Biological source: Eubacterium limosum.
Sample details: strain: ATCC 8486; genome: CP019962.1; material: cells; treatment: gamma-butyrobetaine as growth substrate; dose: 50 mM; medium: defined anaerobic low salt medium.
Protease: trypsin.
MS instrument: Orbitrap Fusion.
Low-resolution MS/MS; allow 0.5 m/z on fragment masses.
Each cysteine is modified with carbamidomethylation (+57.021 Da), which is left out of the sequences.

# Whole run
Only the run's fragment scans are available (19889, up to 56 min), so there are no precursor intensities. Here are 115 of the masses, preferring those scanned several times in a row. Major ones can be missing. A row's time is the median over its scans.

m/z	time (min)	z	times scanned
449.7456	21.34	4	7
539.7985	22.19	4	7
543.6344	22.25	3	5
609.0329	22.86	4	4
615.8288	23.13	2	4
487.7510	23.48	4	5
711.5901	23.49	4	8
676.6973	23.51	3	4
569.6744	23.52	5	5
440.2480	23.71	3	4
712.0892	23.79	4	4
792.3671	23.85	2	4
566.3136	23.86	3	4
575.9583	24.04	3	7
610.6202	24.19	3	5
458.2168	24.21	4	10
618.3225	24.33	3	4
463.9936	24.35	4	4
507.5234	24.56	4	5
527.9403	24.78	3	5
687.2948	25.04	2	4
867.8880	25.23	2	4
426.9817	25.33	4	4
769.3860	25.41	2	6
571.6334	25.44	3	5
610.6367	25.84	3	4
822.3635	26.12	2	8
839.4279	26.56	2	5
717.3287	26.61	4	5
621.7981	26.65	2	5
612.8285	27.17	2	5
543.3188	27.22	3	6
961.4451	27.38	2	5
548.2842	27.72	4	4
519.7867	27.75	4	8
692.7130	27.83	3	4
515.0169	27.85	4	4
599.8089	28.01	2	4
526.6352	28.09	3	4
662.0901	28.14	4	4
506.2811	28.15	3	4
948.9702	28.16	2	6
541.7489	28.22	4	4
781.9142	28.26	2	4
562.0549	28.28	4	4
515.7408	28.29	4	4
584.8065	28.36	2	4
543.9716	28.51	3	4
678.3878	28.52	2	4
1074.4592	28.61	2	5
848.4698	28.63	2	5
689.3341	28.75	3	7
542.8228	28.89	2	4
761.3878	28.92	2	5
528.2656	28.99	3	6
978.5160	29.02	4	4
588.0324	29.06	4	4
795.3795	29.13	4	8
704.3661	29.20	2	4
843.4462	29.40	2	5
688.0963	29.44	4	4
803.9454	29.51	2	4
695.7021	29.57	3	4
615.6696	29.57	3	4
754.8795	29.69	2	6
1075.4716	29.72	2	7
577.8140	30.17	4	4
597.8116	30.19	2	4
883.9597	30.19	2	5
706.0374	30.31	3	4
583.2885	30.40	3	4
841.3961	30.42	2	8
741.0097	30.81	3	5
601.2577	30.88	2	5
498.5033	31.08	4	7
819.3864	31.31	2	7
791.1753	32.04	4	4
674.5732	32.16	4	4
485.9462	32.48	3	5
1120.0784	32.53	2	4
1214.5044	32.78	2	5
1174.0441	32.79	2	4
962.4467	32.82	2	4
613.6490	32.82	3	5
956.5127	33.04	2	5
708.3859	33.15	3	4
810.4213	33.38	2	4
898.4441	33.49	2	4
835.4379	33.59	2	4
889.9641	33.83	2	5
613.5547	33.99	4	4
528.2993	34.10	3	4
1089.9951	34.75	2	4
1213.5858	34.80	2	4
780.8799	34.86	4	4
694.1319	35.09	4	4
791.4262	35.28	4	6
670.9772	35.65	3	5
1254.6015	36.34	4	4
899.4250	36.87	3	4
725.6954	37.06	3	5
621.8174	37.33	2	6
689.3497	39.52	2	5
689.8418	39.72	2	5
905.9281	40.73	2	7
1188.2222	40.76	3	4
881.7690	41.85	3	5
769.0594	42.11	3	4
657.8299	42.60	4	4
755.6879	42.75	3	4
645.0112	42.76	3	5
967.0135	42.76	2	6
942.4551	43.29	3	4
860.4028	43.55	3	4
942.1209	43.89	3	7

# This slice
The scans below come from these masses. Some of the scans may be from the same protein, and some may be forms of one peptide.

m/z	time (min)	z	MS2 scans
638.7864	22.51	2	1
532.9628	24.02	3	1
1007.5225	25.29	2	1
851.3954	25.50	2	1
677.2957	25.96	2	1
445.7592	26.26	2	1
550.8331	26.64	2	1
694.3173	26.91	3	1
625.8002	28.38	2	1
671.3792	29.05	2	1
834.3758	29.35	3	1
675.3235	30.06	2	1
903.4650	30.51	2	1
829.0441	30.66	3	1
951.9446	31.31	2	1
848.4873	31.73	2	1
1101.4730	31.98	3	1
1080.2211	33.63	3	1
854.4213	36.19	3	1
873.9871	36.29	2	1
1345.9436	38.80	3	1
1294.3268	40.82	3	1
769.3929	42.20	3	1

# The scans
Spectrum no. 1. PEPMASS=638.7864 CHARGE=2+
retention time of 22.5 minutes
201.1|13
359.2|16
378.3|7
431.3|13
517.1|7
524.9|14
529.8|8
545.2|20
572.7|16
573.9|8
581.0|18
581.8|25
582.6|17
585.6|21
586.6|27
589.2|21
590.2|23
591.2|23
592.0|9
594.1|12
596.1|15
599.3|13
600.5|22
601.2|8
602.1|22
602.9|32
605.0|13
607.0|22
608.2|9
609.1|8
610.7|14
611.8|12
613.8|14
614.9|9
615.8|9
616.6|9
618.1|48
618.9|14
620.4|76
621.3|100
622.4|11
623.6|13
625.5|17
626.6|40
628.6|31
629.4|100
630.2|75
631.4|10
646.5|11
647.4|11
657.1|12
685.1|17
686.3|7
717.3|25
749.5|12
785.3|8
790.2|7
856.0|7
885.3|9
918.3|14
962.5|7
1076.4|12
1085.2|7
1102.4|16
Candidate peptides:
#1 AEDDEATADAIR (confidence 99%)
Source protein: Uncharacterized protein (B2M23_09860, A0AAC9QTX0)
Peaks accounted for: 201.1 b2, 359.2 y3, 431.3 b4, 545.2 y5, 629.4 precursor-18^2, 646.5 y6, 717.3 y7, 785.3 b8-18, 918.3 b9, 1076.4 y10, 1102.4 b11

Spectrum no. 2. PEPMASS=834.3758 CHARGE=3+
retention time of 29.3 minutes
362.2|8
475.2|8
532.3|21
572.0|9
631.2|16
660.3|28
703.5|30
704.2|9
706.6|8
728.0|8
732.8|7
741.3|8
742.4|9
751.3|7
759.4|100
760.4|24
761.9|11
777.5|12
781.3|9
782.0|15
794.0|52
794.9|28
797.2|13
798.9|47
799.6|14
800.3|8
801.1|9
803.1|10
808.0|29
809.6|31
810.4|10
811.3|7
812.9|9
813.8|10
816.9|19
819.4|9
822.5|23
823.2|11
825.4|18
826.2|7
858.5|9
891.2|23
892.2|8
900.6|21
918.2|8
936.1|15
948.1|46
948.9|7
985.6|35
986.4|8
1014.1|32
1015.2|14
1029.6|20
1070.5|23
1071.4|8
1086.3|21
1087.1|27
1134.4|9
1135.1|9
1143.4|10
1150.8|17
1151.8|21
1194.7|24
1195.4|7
Candidate peptides:
#1 LSENYNYVIM[+15.9949]DNEAGMEHISR (confidence 98%)
Source protein: AAA family ATPase (B2M23_08370, A0AAC9QU19)
Peaks accounted for: 703.5 y12^2, 704.2 b6-17, 728.0 b12-18^2, 800.3 y14-18^2, 809.6 y14^2, 891.2 y15^2, 900.6 y8, 948.1 y16^2, 1029.6 y9 or y17^2, 1143.4 y10, 1194.7 y20^2

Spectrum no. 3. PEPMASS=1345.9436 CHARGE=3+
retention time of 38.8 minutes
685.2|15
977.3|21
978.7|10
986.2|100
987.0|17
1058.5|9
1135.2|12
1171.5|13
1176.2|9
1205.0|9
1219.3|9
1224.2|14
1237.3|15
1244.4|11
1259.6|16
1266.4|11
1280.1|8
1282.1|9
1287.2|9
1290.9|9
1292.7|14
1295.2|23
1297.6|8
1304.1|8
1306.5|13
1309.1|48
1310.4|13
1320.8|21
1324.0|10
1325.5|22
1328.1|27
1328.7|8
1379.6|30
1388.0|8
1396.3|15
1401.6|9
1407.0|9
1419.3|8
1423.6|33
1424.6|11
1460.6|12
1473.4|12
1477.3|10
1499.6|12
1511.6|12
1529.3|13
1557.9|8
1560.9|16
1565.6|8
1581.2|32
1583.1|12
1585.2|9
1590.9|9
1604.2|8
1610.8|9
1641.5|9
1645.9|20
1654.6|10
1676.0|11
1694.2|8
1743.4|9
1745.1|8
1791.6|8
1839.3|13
Candidate peptides:
#1 ELLTGTLSTWCGVDTESDVPYEGTPYEWYPTENPK selected as M+1 (confidence 45%)
#2 ELLTGTLSTWCGVDTESDVPYEGTPYEWYPTEN[+0.9840]PK (confidence 5%)
Source protein: Lectin like domain-containing protein (PTZ04_13110, A0ABT5US26), if the peptide is right
Peaks accounted for under the best match: 685.2 y6, 986.2 y16^2, 1244.4 b11-18, 1297.6 b24-18^2, 1306.5 b24^2, 1309.1 y22^2, 1423.6 y11, 1424.6 y11 13C, 1581.2 y13, 1585.2 b28-18^2, 1610.8 y27^2, 1654.6 y28^2, 1676.0 b29^2, 1839.3 b32^2

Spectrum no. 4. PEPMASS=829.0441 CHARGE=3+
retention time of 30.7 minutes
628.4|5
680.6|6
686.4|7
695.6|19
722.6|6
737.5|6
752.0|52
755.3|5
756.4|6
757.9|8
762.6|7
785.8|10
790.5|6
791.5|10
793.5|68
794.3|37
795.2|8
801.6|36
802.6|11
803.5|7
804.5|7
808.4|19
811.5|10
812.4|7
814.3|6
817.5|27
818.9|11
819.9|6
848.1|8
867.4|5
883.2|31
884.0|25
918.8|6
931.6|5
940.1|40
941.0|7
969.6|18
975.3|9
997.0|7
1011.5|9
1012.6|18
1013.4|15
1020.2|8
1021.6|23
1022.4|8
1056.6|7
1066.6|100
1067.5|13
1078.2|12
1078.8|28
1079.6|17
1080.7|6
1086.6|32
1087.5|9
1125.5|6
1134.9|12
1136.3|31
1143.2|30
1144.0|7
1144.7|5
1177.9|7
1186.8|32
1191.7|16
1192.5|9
Relative to scan 2, this peptide measures about 16.00 Da lighter. Moved by the same mass, divided by the ion's charge: that scan's y12^2 to 695.6, y14^2 to 801.6, y15^2 to 883.2, y16^2 to 940.1, y20^2 to 1186.8.
Candidate peptides:
#1 LSENYNYVIMDNEAGMEHISR (confidence 90%)
Source protein: AAA family ATPase (B2M23_08370, A0AAC9QU19)
Peaks accounted for: 695.6 y12^2, 752.0 y13^2, 755.3 y6-17, 791.5 y20^3, 793.5 b13^2, 801.6 y14^2, 867.4 b7-17, 883.2 y15^2, 940.1 y16^2, 1011.5 y9-18, 1012.6 y17-18^2 or y9-17, 1021.6 y17^2, 1078.8 y18^2, 1143.2 y19^2, 1186.8 y20^2

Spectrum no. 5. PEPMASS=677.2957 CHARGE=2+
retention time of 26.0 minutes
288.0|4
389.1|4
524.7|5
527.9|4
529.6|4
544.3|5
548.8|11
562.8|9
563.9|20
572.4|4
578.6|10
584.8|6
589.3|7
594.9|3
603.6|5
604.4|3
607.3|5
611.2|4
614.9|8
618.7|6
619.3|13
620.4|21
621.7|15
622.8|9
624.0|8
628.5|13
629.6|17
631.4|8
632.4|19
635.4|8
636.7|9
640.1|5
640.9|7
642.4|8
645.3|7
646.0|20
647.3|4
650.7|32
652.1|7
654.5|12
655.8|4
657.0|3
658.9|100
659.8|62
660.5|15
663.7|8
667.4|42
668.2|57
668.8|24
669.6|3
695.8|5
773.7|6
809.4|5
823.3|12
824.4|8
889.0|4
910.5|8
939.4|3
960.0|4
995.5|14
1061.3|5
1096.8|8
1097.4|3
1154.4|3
Candidate peptides:
#1 QETGDDGFDLEK (confidence 90%)
Source protein: ABC transporter domain-containing protein (B2M23_01335, A0AAC9W1R1)
Peaks accounted for: 389.1 y3, 548.8 y10^2, 646.0 b6, 668.2 precursor-18^2, 823.3 y7, 824.4 y7 13C, 995.5 y9, 1061.3 b10-17

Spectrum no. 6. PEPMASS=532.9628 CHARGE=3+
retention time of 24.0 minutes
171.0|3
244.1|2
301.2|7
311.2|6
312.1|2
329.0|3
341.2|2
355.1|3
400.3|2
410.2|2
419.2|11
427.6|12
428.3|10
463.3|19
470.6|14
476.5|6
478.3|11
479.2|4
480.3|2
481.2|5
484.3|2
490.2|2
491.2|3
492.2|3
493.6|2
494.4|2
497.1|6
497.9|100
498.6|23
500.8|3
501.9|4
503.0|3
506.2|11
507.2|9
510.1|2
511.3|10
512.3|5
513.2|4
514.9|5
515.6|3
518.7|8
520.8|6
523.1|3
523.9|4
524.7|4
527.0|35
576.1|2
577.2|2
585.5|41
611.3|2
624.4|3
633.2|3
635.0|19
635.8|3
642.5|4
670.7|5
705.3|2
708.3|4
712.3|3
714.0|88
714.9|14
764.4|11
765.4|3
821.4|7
Candidate peptides:
#1 AVSAVTITPGSTVHTR (confidence 99%)
Source protein: Lectin like domain-containing protein (PTZ04_13110, A0ABT5US26)
Peaks accounted for: 171.0 b2, 311.2 b4-18, 329.0 b4, 419.2 y8-18^2 or y8-17^2, 427.6 y8^2, 428.3 b5, 470.6 y14-18^3 or y14-17^3, 478.3 y9^2, 511.3 b6-18, 527.0 precursor-18^3, 585.5 y11^2, 624.4 b7-18, 635.0 y12^2, 714.0 y14^2

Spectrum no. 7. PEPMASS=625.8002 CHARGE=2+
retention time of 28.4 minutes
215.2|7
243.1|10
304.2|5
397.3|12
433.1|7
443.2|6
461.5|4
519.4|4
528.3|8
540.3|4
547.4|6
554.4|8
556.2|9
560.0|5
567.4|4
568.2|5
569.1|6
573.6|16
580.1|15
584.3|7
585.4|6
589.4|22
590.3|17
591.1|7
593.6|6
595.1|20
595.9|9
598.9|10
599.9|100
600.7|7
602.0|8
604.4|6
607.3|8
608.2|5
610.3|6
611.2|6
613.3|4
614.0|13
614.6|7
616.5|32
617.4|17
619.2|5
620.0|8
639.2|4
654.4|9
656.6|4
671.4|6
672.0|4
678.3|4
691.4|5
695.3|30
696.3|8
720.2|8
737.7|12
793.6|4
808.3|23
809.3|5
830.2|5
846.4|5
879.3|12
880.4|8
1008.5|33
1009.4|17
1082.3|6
Candidate peptides:
#1 IEEALDFEER (confidence 99%)
Source protein: HTH gntR-type domain-containing protein (B2M23_18905, A0AAC9QXD8)
Peaks accounted for: 215.2 a2, 243.1 b2, 304.2 y2, 433.1 y3, 443.2 b4, 556.2 b5, 580.1 y4, 616.5 precursor-18^2, 671.4 b6, 695.3 y5, 696.3 y5 13C, 808.3 y6, 809.3 y6 13C, 879.3 y7, 880.4 y7 13C, 1008.5 y8, 1009.4 y8 13C

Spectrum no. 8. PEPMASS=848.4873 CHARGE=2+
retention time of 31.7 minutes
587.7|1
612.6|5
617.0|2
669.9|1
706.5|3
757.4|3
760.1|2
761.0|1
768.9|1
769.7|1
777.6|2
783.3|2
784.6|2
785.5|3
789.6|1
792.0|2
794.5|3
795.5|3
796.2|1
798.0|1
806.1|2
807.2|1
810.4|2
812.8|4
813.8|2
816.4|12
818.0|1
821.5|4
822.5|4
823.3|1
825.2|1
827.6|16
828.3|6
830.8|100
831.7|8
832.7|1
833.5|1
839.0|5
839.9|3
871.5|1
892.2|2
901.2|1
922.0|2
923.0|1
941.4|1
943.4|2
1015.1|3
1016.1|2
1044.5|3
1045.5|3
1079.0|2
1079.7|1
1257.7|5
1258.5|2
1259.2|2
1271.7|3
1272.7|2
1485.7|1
Candidate peptides:
#1 IPTINITSVGQSGPLAK (confidence 90%)
Source protein: PTS sorbitol transporter subunit IIB (B2M23_18985, A0AAC9QXP1)
Peaks accounted for: 757.4 y8, 822.5 b8-18, 823.3 b8-18 13C, 943.4 y10, 1044.5 y11, 1271.7 y13, 1272.7 y13 13C

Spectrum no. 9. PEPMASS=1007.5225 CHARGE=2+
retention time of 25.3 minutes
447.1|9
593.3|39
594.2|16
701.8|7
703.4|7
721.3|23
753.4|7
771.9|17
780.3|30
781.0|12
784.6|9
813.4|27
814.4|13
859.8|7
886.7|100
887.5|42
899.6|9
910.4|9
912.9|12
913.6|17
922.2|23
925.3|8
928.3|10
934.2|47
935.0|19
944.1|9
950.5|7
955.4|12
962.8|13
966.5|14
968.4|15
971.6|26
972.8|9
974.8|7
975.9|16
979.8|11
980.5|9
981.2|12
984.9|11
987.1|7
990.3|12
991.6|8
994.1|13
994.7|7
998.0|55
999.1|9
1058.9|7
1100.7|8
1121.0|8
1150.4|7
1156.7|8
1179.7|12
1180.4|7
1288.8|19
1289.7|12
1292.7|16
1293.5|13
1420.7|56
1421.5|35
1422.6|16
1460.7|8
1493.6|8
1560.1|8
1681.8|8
Candidate peptides: no peptide assigned

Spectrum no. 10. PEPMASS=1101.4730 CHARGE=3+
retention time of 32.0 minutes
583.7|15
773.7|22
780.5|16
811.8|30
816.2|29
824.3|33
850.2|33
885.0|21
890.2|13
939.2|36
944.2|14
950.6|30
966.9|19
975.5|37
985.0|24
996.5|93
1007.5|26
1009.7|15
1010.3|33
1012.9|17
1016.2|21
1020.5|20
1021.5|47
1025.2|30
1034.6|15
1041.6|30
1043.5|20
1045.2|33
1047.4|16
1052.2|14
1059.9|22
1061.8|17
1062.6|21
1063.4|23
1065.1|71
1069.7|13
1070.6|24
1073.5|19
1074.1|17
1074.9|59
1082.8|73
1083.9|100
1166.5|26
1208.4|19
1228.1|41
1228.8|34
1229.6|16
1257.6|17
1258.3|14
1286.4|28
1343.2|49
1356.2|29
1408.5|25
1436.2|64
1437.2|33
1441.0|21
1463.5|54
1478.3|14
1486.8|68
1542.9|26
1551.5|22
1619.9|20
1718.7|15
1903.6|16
Candidate peptides: unidentified

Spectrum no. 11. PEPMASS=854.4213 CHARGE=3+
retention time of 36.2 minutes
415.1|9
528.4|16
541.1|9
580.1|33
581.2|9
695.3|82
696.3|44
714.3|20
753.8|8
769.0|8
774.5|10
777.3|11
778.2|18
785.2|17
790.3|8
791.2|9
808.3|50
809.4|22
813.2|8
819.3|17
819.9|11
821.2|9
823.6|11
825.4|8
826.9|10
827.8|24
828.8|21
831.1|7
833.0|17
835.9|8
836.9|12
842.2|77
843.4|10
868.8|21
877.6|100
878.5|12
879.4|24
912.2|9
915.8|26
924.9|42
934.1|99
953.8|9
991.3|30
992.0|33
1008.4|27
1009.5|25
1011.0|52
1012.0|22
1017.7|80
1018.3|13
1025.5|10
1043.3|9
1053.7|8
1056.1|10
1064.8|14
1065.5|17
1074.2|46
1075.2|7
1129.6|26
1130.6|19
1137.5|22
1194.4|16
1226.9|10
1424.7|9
Relative to scan 7, the neutral mass is about 1310.66 Da heavier. Shared peaks include that scan's y4, y5, y6, y7 and y8.
Candidate peptides:
#1 TAEIIWQPDEKIEEALDFEER (confidence 99%)
Source protein: HTH gntR-type domain-containing protein (B2M23_18905, A0AAC9QXD8)
Peaks accounted for: 415.1 b4, 528.4 b5, 580.1 y4, 581.2 y4 13C, 695.3 y5, 696.3 y5 13C, 714.3 b6, 777.3 b13^2, 790.3 y6-18, 808.3 y6, 809.4 y6 13C, 825.4 b7-17, 833.0 b14-18^2, 842.2 b7 or b14^2, 877.6 b15^2, 879.4 y7, 924.9 y15^2 or b16-18^2, 934.1 b16^2, 992.0 b17^2, 1008.4 y8, 1017.7 y16^2, 1056.1 b18-18^2, 1064.8 b18^2 or y17-18^2, 1074.2 y17^2, 1129.6 b19^2, 1137.5 y9, 1194.4 b20^2, 1424.7 b12

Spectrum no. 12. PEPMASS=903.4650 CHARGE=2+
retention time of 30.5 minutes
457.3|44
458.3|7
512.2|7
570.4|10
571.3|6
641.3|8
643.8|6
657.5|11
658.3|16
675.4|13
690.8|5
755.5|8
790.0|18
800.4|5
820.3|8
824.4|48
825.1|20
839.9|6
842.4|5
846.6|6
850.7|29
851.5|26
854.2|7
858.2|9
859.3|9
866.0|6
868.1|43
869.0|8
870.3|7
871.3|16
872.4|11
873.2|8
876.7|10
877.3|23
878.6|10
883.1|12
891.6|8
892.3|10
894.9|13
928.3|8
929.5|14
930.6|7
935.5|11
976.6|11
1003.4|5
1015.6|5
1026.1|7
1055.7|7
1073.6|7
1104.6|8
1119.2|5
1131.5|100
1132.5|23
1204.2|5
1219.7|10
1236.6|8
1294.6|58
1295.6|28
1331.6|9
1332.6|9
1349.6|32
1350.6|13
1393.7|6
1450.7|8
Candidate peptides:
#1 INQGVYPVDSYLPQGR (confidence 99%)
Source protein: HTH gntR-type domain-containing protein (B2M23_18905, A0AAC9QXD8)
Peaks accounted for: 457.3 y4, 458.3 y4 13C, 512.2 b5, 570.4 y5, 658.3 b6-17, 675.4 b6, 755.5 b7-17, 790.0 y14^2, 820.3 y7, 871.3 b8, 872.4 b8 13C, 935.5 y8, 1073.6 b10, 1131.5 y10, 1132.5 y10 13C, 1236.6 b11, 1294.6 y11, 1295.6 y11 13C, 1331.6 b12-18, 1332.6 b12-18 13C, 1349.6 b12, 1350.6 b12 13C, 1393.7 y12, 1450.7 y13

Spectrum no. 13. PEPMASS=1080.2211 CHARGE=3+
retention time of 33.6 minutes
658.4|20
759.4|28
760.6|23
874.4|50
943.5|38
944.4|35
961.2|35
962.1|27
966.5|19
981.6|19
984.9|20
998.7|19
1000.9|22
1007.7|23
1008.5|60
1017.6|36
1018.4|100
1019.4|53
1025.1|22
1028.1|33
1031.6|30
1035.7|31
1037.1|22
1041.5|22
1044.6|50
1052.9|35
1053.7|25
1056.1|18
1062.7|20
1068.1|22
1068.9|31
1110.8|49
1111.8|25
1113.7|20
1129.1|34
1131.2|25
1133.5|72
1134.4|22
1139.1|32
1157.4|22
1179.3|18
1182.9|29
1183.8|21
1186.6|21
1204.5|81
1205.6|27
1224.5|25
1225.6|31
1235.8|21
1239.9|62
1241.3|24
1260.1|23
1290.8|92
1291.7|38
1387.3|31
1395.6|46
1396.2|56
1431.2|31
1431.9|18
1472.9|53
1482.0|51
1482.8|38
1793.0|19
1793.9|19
Candidate peptides:
#1 FITEDIYVSGVKPETIQLADGSDTPIATEK selected as M+1 (confidence 99%)
Source protein: PTS sorbitol transporter subunit IIB (B2M23_18985, A0AAC9QXP1)
Peaks accounted for: 658.4 y6, 759.4 y7, 874.4 y8, 943.5 y18^2, 961.2 b17^2, 981.6 b8, 1007.7 y19^2, 1017.6 b18^2, 1018.4 y10, 1019.4 y10 13C, 1052.9 b19^2, 1110.8 b20^2, 1129.1 y22^2, 1133.5 y11, 1134.4 y11 13C, 1139.1 b21^2, 1182.9 b22^2, 1186.6 y12-18, 1204.5 y12, 1205.6 y12 13C, 1224.5 b11, 1239.9 b23^2, 1260.1 y24^2, 1290.8 b24^2, 1395.6 b26^2, 1431.2 b27^2, 1472.9 b28-18^2, 1482.0 b28^2, 1793.0 b16, 1793.9 b16 13C

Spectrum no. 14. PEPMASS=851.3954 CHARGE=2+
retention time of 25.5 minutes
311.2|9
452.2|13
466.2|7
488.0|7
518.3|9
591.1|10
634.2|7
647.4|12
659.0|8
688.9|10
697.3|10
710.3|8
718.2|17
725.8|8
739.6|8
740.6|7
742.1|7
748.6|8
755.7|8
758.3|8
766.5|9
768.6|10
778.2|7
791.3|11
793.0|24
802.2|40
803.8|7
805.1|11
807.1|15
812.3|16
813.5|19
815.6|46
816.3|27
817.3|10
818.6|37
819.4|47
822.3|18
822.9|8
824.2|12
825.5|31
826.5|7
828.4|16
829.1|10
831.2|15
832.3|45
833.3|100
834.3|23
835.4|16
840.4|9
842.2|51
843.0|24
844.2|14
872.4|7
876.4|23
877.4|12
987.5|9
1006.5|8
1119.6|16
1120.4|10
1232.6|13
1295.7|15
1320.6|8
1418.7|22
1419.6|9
Candidate peptides:
#1 APN[+0.9840]GELNEGTAEEIEK (confidence 80%)
Source protein: AAA family ATPase (B2M23_08370, A0AAC9QU19), if the peptide is right
Peaks accounted for: 452.2 b5-18, 518.3 y4, 647.4 y5, 697.3 b7, 819.4 y7, 842.2 precursor-18^2, 876.4 y8, 877.4 y8 13C, 987.5 y9-18, 1119.6 y10, 1120.4 y10 13C, 1232.6 y11, 1418.7 y13, 1419.6 y13 13C

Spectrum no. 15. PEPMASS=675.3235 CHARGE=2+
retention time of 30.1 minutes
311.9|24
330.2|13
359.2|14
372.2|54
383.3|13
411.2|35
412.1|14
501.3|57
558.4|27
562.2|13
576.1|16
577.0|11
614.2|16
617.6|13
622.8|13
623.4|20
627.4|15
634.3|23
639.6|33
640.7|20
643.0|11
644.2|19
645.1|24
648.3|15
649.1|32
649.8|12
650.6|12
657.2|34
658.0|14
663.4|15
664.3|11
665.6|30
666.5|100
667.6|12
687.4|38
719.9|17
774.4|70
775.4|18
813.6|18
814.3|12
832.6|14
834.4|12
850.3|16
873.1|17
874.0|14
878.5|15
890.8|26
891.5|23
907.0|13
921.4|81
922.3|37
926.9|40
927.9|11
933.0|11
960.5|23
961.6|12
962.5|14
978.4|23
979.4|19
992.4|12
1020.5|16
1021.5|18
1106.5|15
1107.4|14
Candidate peptides:
#1 EAEVFSWEPQK (confidence 99%)
Source protein: HTH gntR-type domain-containing protein (B2M23_18905, A0AAC9QXD8)
Peaks accounted for: 330.2 b3, 372.2 y3, 411.2 b4-18, 501.3 y4, 663.4 b6, 666.5 precursor-18^2, 687.4 y5, 774.4 y6, 775.4 y6 13C, 921.4 y7, 922.3 y7 13C, 960.5 b8-18, 961.6 b8-18 13C, 978.4 b8, 1020.5 y8

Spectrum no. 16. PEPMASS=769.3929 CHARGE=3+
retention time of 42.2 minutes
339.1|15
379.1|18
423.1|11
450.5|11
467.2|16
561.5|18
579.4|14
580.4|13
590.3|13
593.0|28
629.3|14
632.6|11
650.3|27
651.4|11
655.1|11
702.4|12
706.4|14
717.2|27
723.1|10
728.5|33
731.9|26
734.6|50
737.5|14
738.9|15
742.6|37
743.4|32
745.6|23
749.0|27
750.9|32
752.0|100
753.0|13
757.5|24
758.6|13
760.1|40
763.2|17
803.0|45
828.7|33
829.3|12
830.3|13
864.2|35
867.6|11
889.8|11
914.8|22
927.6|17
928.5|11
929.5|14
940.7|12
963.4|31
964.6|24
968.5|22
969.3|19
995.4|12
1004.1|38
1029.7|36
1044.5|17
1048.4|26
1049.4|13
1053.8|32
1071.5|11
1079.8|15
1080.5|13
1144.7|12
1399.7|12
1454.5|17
Candidate peptides: no peptide assigned

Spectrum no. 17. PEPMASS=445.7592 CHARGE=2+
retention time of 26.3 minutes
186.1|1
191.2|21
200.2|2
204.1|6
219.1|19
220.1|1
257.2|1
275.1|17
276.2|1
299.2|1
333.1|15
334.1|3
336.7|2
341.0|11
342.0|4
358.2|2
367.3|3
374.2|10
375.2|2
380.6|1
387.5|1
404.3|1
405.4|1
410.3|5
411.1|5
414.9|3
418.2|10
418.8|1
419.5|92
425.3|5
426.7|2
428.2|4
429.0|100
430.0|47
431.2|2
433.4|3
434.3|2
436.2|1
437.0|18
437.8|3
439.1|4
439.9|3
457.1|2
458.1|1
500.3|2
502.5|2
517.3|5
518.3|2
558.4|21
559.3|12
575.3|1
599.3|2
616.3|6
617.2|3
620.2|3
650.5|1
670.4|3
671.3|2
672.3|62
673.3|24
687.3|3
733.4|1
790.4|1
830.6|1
Candidate peptides:
#1 AFNIAVAGK (confidence 99%)
Source protein: AAA family ATPase (B2M23_08370, A0AAC9QU19)
Peaks accounted for: 191.2 a2, 204.1 y2, 219.1 b2, 275.1 y3, 333.1 b3, 336.7 y7^2, 374.2 y4, 375.2 y4 13C, 410.3 y8^2, 418.2 a4, 437.0 precursor-18^2, 517.3 b5, 518.3 b5 13C, 558.4 y6, 599.3 b6-17, 616.3 b6, 617.2 b6 13C, 670.4 b7-17, 672.3 y7, 673.3 y7 13C, 687.3 b7

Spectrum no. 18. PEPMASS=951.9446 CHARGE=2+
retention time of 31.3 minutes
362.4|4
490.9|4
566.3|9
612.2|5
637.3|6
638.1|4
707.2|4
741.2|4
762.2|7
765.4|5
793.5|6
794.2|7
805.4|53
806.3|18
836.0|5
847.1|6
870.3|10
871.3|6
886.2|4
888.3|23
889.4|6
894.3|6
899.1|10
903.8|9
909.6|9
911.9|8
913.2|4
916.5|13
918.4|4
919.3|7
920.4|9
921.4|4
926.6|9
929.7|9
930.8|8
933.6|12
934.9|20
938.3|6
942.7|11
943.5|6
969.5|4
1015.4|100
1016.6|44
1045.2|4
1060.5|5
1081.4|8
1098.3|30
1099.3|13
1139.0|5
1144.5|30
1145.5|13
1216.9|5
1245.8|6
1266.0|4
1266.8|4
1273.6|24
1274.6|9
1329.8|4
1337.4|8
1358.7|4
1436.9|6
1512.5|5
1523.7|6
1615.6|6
Candidate peptides:
#1 YSESYEEPLPAAYDLR (confidence 99%)
Source protein: Lectin like domain-containing protein (PTZ04_13110, A0ABT5US26)
Peaks accounted for: 566.3 y4, 612.2 b5-18, 741.2 b6-18, 805.4 y7, 806.3 y7 13C, 870.3 b7-18, 871.3 b7-18 13C, 888.3 b7, 889.4 b7 13C, 918.4 y8, 942.7 precursor-18^2, 1015.4 y9, 1016.6 y9 13C, 1081.4 b9-17, 1098.3 b9, 1099.3 b9 13C, 1144.5 y10, 1145.5 y10 13C, 1273.6 y11, 1274.6 y11 13C, 1337.4 b12, 1523.7 y13, 1615.6 b14

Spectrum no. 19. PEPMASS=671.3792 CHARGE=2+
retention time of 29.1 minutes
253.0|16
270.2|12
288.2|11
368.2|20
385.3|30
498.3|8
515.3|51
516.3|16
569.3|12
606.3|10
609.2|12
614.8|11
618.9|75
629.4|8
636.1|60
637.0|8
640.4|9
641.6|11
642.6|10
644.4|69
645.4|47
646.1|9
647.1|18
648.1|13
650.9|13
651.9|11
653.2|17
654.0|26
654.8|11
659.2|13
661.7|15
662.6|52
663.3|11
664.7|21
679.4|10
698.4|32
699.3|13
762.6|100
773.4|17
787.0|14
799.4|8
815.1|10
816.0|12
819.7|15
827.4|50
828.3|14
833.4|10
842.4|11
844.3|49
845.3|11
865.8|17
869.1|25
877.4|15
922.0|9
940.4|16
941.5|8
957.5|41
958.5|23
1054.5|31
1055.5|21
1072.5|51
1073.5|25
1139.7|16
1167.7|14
Candidate peptides:
#1 IRDLAEELNLR (confidence 99%)
Source protein: AAA family ATPase (B2M23_08370, A0AAC9QU19)
Peaks accounted for: 270.2 b2, 288.2 y2, 368.2 b3-17, 385.3 b3, 498.3 b4, 515.3 y4, 516.3 y4 13C, 569.3 b5, 614.8 y10^2, 644.4 y5, 662.6 precursor-18^2, 698.4 b6, 699.3 b6 13C, 773.4 y6, 799.4 a7, 827.4 b7, 828.3 b7 13C, 844.3 y7, 845.3 y7 13C, 940.4 b8, 941.5 b8 13C, 957.5 y8, 958.5 y8 13C, 1054.5 b9, 1072.5 y9, 1073.5 y9 13C, 1167.7 b10

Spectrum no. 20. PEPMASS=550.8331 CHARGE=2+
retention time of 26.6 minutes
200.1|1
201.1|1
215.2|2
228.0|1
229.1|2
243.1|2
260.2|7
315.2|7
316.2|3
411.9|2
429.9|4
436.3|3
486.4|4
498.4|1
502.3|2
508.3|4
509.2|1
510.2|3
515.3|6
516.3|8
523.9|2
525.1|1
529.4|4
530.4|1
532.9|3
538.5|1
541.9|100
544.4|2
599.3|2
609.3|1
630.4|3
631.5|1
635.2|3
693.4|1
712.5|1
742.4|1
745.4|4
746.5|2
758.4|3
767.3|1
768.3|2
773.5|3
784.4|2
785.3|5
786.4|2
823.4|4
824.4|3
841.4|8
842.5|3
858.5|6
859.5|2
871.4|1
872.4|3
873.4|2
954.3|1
Candidate peptides:
#1 EIIDKLEIK (confidence 99%)
Source protein: AAA family ATPase (B2M23_08370, A0AAC9QU19)
Peaks accounted for: 215.2 a2, 260.2 y2, 429.9 y7^2, 486.4 y8^2, 541.9 precursor-18^2, 630.4 y5, 631.5 y5 13C, 745.4 y6, 746.5 y6 13C, 823.4 b7-18, 841.4 b7, 842.5 b7 13C, 858.5 y7, 859.5 y7 13C

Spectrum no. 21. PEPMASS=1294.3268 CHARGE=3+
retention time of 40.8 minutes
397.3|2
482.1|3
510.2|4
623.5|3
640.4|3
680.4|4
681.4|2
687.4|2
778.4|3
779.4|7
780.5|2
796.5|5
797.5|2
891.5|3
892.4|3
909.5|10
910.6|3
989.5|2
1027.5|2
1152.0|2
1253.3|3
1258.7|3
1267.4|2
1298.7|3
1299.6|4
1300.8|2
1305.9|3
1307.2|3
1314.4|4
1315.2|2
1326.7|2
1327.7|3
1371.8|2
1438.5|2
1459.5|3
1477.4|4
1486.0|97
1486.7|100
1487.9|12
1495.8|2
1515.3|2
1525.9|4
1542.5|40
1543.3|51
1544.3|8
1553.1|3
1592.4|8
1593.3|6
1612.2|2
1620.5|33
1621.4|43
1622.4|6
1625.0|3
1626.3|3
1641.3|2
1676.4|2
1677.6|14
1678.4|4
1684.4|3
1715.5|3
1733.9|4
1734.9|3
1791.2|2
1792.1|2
Candidate peptides:
#1 QGLDLLGVIPMDQQVFEYDAYGKPLVTLPEDSTAR selected as M+2 (confidence 85%)
Source protein: AAA family ATPase (B2M23_08370, A0AAC9QU19)
Peaks accounted for: 397.3 b4-17, 510.2 b5-17, 640.4 b6, 680.4 b7-17, 778.4 b8-18, 779.4 b8-17, 780.5 b8-17 13C, 796.5 b8, 797.5 b8 13C, 891.5 b9-18, 909.5 b9, 910.6 b9 13C, 1298.7 y12, 1314.4 y23^2, 1371.8 y24^2, 1486.0 y26^2, 1542.5 y27^2, 1553.1 b28^2, 1620.5 y29^2, 1791.2 y32^2

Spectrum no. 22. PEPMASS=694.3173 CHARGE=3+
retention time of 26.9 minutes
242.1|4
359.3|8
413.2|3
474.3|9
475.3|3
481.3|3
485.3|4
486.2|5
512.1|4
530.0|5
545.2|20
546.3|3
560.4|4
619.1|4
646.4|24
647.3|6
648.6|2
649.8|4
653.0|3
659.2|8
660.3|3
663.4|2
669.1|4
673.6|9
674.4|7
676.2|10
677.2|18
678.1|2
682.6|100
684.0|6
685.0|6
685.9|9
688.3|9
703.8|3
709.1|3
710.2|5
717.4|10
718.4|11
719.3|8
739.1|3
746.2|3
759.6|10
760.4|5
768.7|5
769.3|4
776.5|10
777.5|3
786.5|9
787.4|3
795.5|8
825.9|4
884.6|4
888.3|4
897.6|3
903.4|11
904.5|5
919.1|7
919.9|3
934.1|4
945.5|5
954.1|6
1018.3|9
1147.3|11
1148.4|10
Against scan 1, this peptide measures about 804.37 Da heavier. The peaks in common include scan 1's y5, y6 and y7.
Candidate peptides:
#1 EDGEVFKAEDDEATADAIR (confidence 99%)
Source protein: Uncharacterized protein (B2M23_09860, A0AAC9QTX0)
Peaks accounted for: 359.3 y3 or y7^2, 413.2 b4-18, 474.3 y4, 475.3 y4 13C, 481.3 y9^2, 545.2 y5, 546.3 y5 13C, 646.4 y6, 647.3 y6 13C, 677.2 b6, 678.1 b6 13C, 682.6 b12^2, 688.3 precursor-18^3, 717.4 y7, 718.4 b13^2, 776.5 y14^2, 825.9 y15^2, 919.1 y17^2, 954.1 b18^2

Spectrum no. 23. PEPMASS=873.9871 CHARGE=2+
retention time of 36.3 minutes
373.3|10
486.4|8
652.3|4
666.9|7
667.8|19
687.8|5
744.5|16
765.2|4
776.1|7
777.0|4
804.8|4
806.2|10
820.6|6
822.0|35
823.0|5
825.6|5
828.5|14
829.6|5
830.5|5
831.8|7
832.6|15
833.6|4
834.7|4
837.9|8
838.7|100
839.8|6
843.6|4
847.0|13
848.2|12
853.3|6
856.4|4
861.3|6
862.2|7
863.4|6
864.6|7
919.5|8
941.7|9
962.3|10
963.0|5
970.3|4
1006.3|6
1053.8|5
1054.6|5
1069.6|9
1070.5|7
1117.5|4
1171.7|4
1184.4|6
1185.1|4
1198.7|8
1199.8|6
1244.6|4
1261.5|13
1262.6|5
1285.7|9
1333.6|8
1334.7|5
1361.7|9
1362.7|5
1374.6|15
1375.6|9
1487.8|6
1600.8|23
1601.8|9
Candidate peptides:
#1 TAAAAYEQIDNILLIK (confidence 99%)
Source protein: Probable cell division protein WhiA (whiA, A0AAC9QVG5)
Peaks accounted for: 373.3 y3, 486.4 y4, 806.2 b8, 828.5 y7, 829.6 y7 13C, 919.5 b9, 941.7 y8, 1069.6 y9, 1070.5 y9 13C, 1198.7 y10, 1199.8 y10 13C, 1244.6 b12-17, 1261.5 b12, 1262.6 b12 13C, 1361.7 y11, 1362.7 y11 13C, 1374.6 b13, 1375.6 b13 13C, 1487.8 b14, 1600.8 b15, 1601.8 b15 13C

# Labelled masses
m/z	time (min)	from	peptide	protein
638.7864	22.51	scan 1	AEDDEATADAIR	Uncharacterized protein (A0AAC9QTX0)
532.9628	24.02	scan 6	AVSAVTITPGSTVHTR	Lectin like domain-containing protein (A0ABT5US26)
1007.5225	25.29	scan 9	unlabelled	-
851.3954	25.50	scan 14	APN[+0.9840]GELNEGTAEEIEK (uncertain)	AAA family ATPase (A0AAC9QU19), if the peptide is right
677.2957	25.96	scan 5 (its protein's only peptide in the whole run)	QETGDDGFDLEK	ABC transporter domain-containing protein (A0AAC9W1R1) (rests on one peptide)
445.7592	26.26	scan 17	AFNIAVAGK	AAA family ATPase (A0AAC9QU19)
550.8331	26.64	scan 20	EIIDKLEIK	AAA family ATPase (A0AAC9QU19)
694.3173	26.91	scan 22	EDGEVFKAEDDEATADAIR	Uncharacterized protein (A0AAC9QTX0)
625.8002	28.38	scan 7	IEEALDFEER	HTH gntR-type domain-containing protein (A0AAC9QXD8)
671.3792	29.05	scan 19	IRDLAEELNLR	AAA family ATPase (A0AAC9QU19)
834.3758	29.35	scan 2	LSENYNYVIM[+15.9949]DNEAGMEHISR	AAA family ATPase (A0AAC9QU19)
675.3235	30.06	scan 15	EAEVFSWEPQK	HTH gntR-type domain-containing protein (A0AAC9QXD8)
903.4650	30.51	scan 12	INQGVYPVDSYLPQGR	HTH gntR-type domain-containing protein (A0AAC9QXD8)
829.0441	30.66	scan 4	LSENYNYVIMDNEAGMEHISR	AAA family ATPase (A0AAC9QU19)
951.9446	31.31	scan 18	YSESYEEPLPAAYDLR	Lectin like domain-containing protein (A0ABT5US26)
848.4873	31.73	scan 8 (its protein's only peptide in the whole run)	IPTINITSVGQSGPLAK	PTS sorbitol transporter subunit IIB (A0AAC9QXP1) (rests on one peptide)
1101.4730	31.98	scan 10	unlabelled	-
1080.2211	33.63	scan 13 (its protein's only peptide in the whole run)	FITEDIYVSGVKPETIQLADGSDTPIATEK selected as M+1	PTS sorbitol transporter subunit IIB (A0AAC9QXP1) (rests on one peptide)
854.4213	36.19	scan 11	TAEIIWQPDEKIEEALDFEER	HTH gntR-type domain-containing protein (A0AAC9QXD8)
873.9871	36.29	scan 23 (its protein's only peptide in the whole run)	TAAAAYEQIDNILLIK	whiA (rests on one peptide)
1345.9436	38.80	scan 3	ELLTGTLSTWCGVDTESDVPYEGTPYEWYPTENPK selected as M+1 (only a guess)	Lectin like domain-containing protein (A0ABT5US26), if the peptide is right
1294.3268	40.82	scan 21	QGLDLLGVIPMDQQVFEYDAYGKPLVTLPEDSTAR selected as M+2	AAA family ATPase (A0AAC9QU19)
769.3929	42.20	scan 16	unlabelled	-

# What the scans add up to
- Scans 1 and 22: 2 peptides of Uncharacterized protein (B2M23_09860, A0AAC9QTX0). These scans cover residues 84-102 of its 135 residues.
- Scans 2, 4, 17, 19, 20 and 21: 5 peptides of AAA family ATPase (B2M23_08370, A0AAC9QU19). These scans cover residues 2-10, 126-146, 172-182, 209-243 and 248-256 of its 256 residues. Scan 14 may belong here too.
- Scans 6 and 18: 2 peptides of Lectin like domain-containing protein (PTZ04_13110, A0ABT5US26). These scans cover residues 51-66 and 394-409 of its 618 residues. Scan 3 may belong here too.
- Scans 7, 11, 12 and 15: 4 peptides of HTH gntR-type domain-containing protein (B2M23_18905, A0AAC9QXD8). These scans cover residues 67-87, 232-242 and 259-274 of its 483 residues.
- Scans 8 and 13: 2 peptides of PTS sorbitol transporter subunit IIB (B2M23_18985, A0AAC9QXP1). These scans cover residues 86-132 of its 329 residues.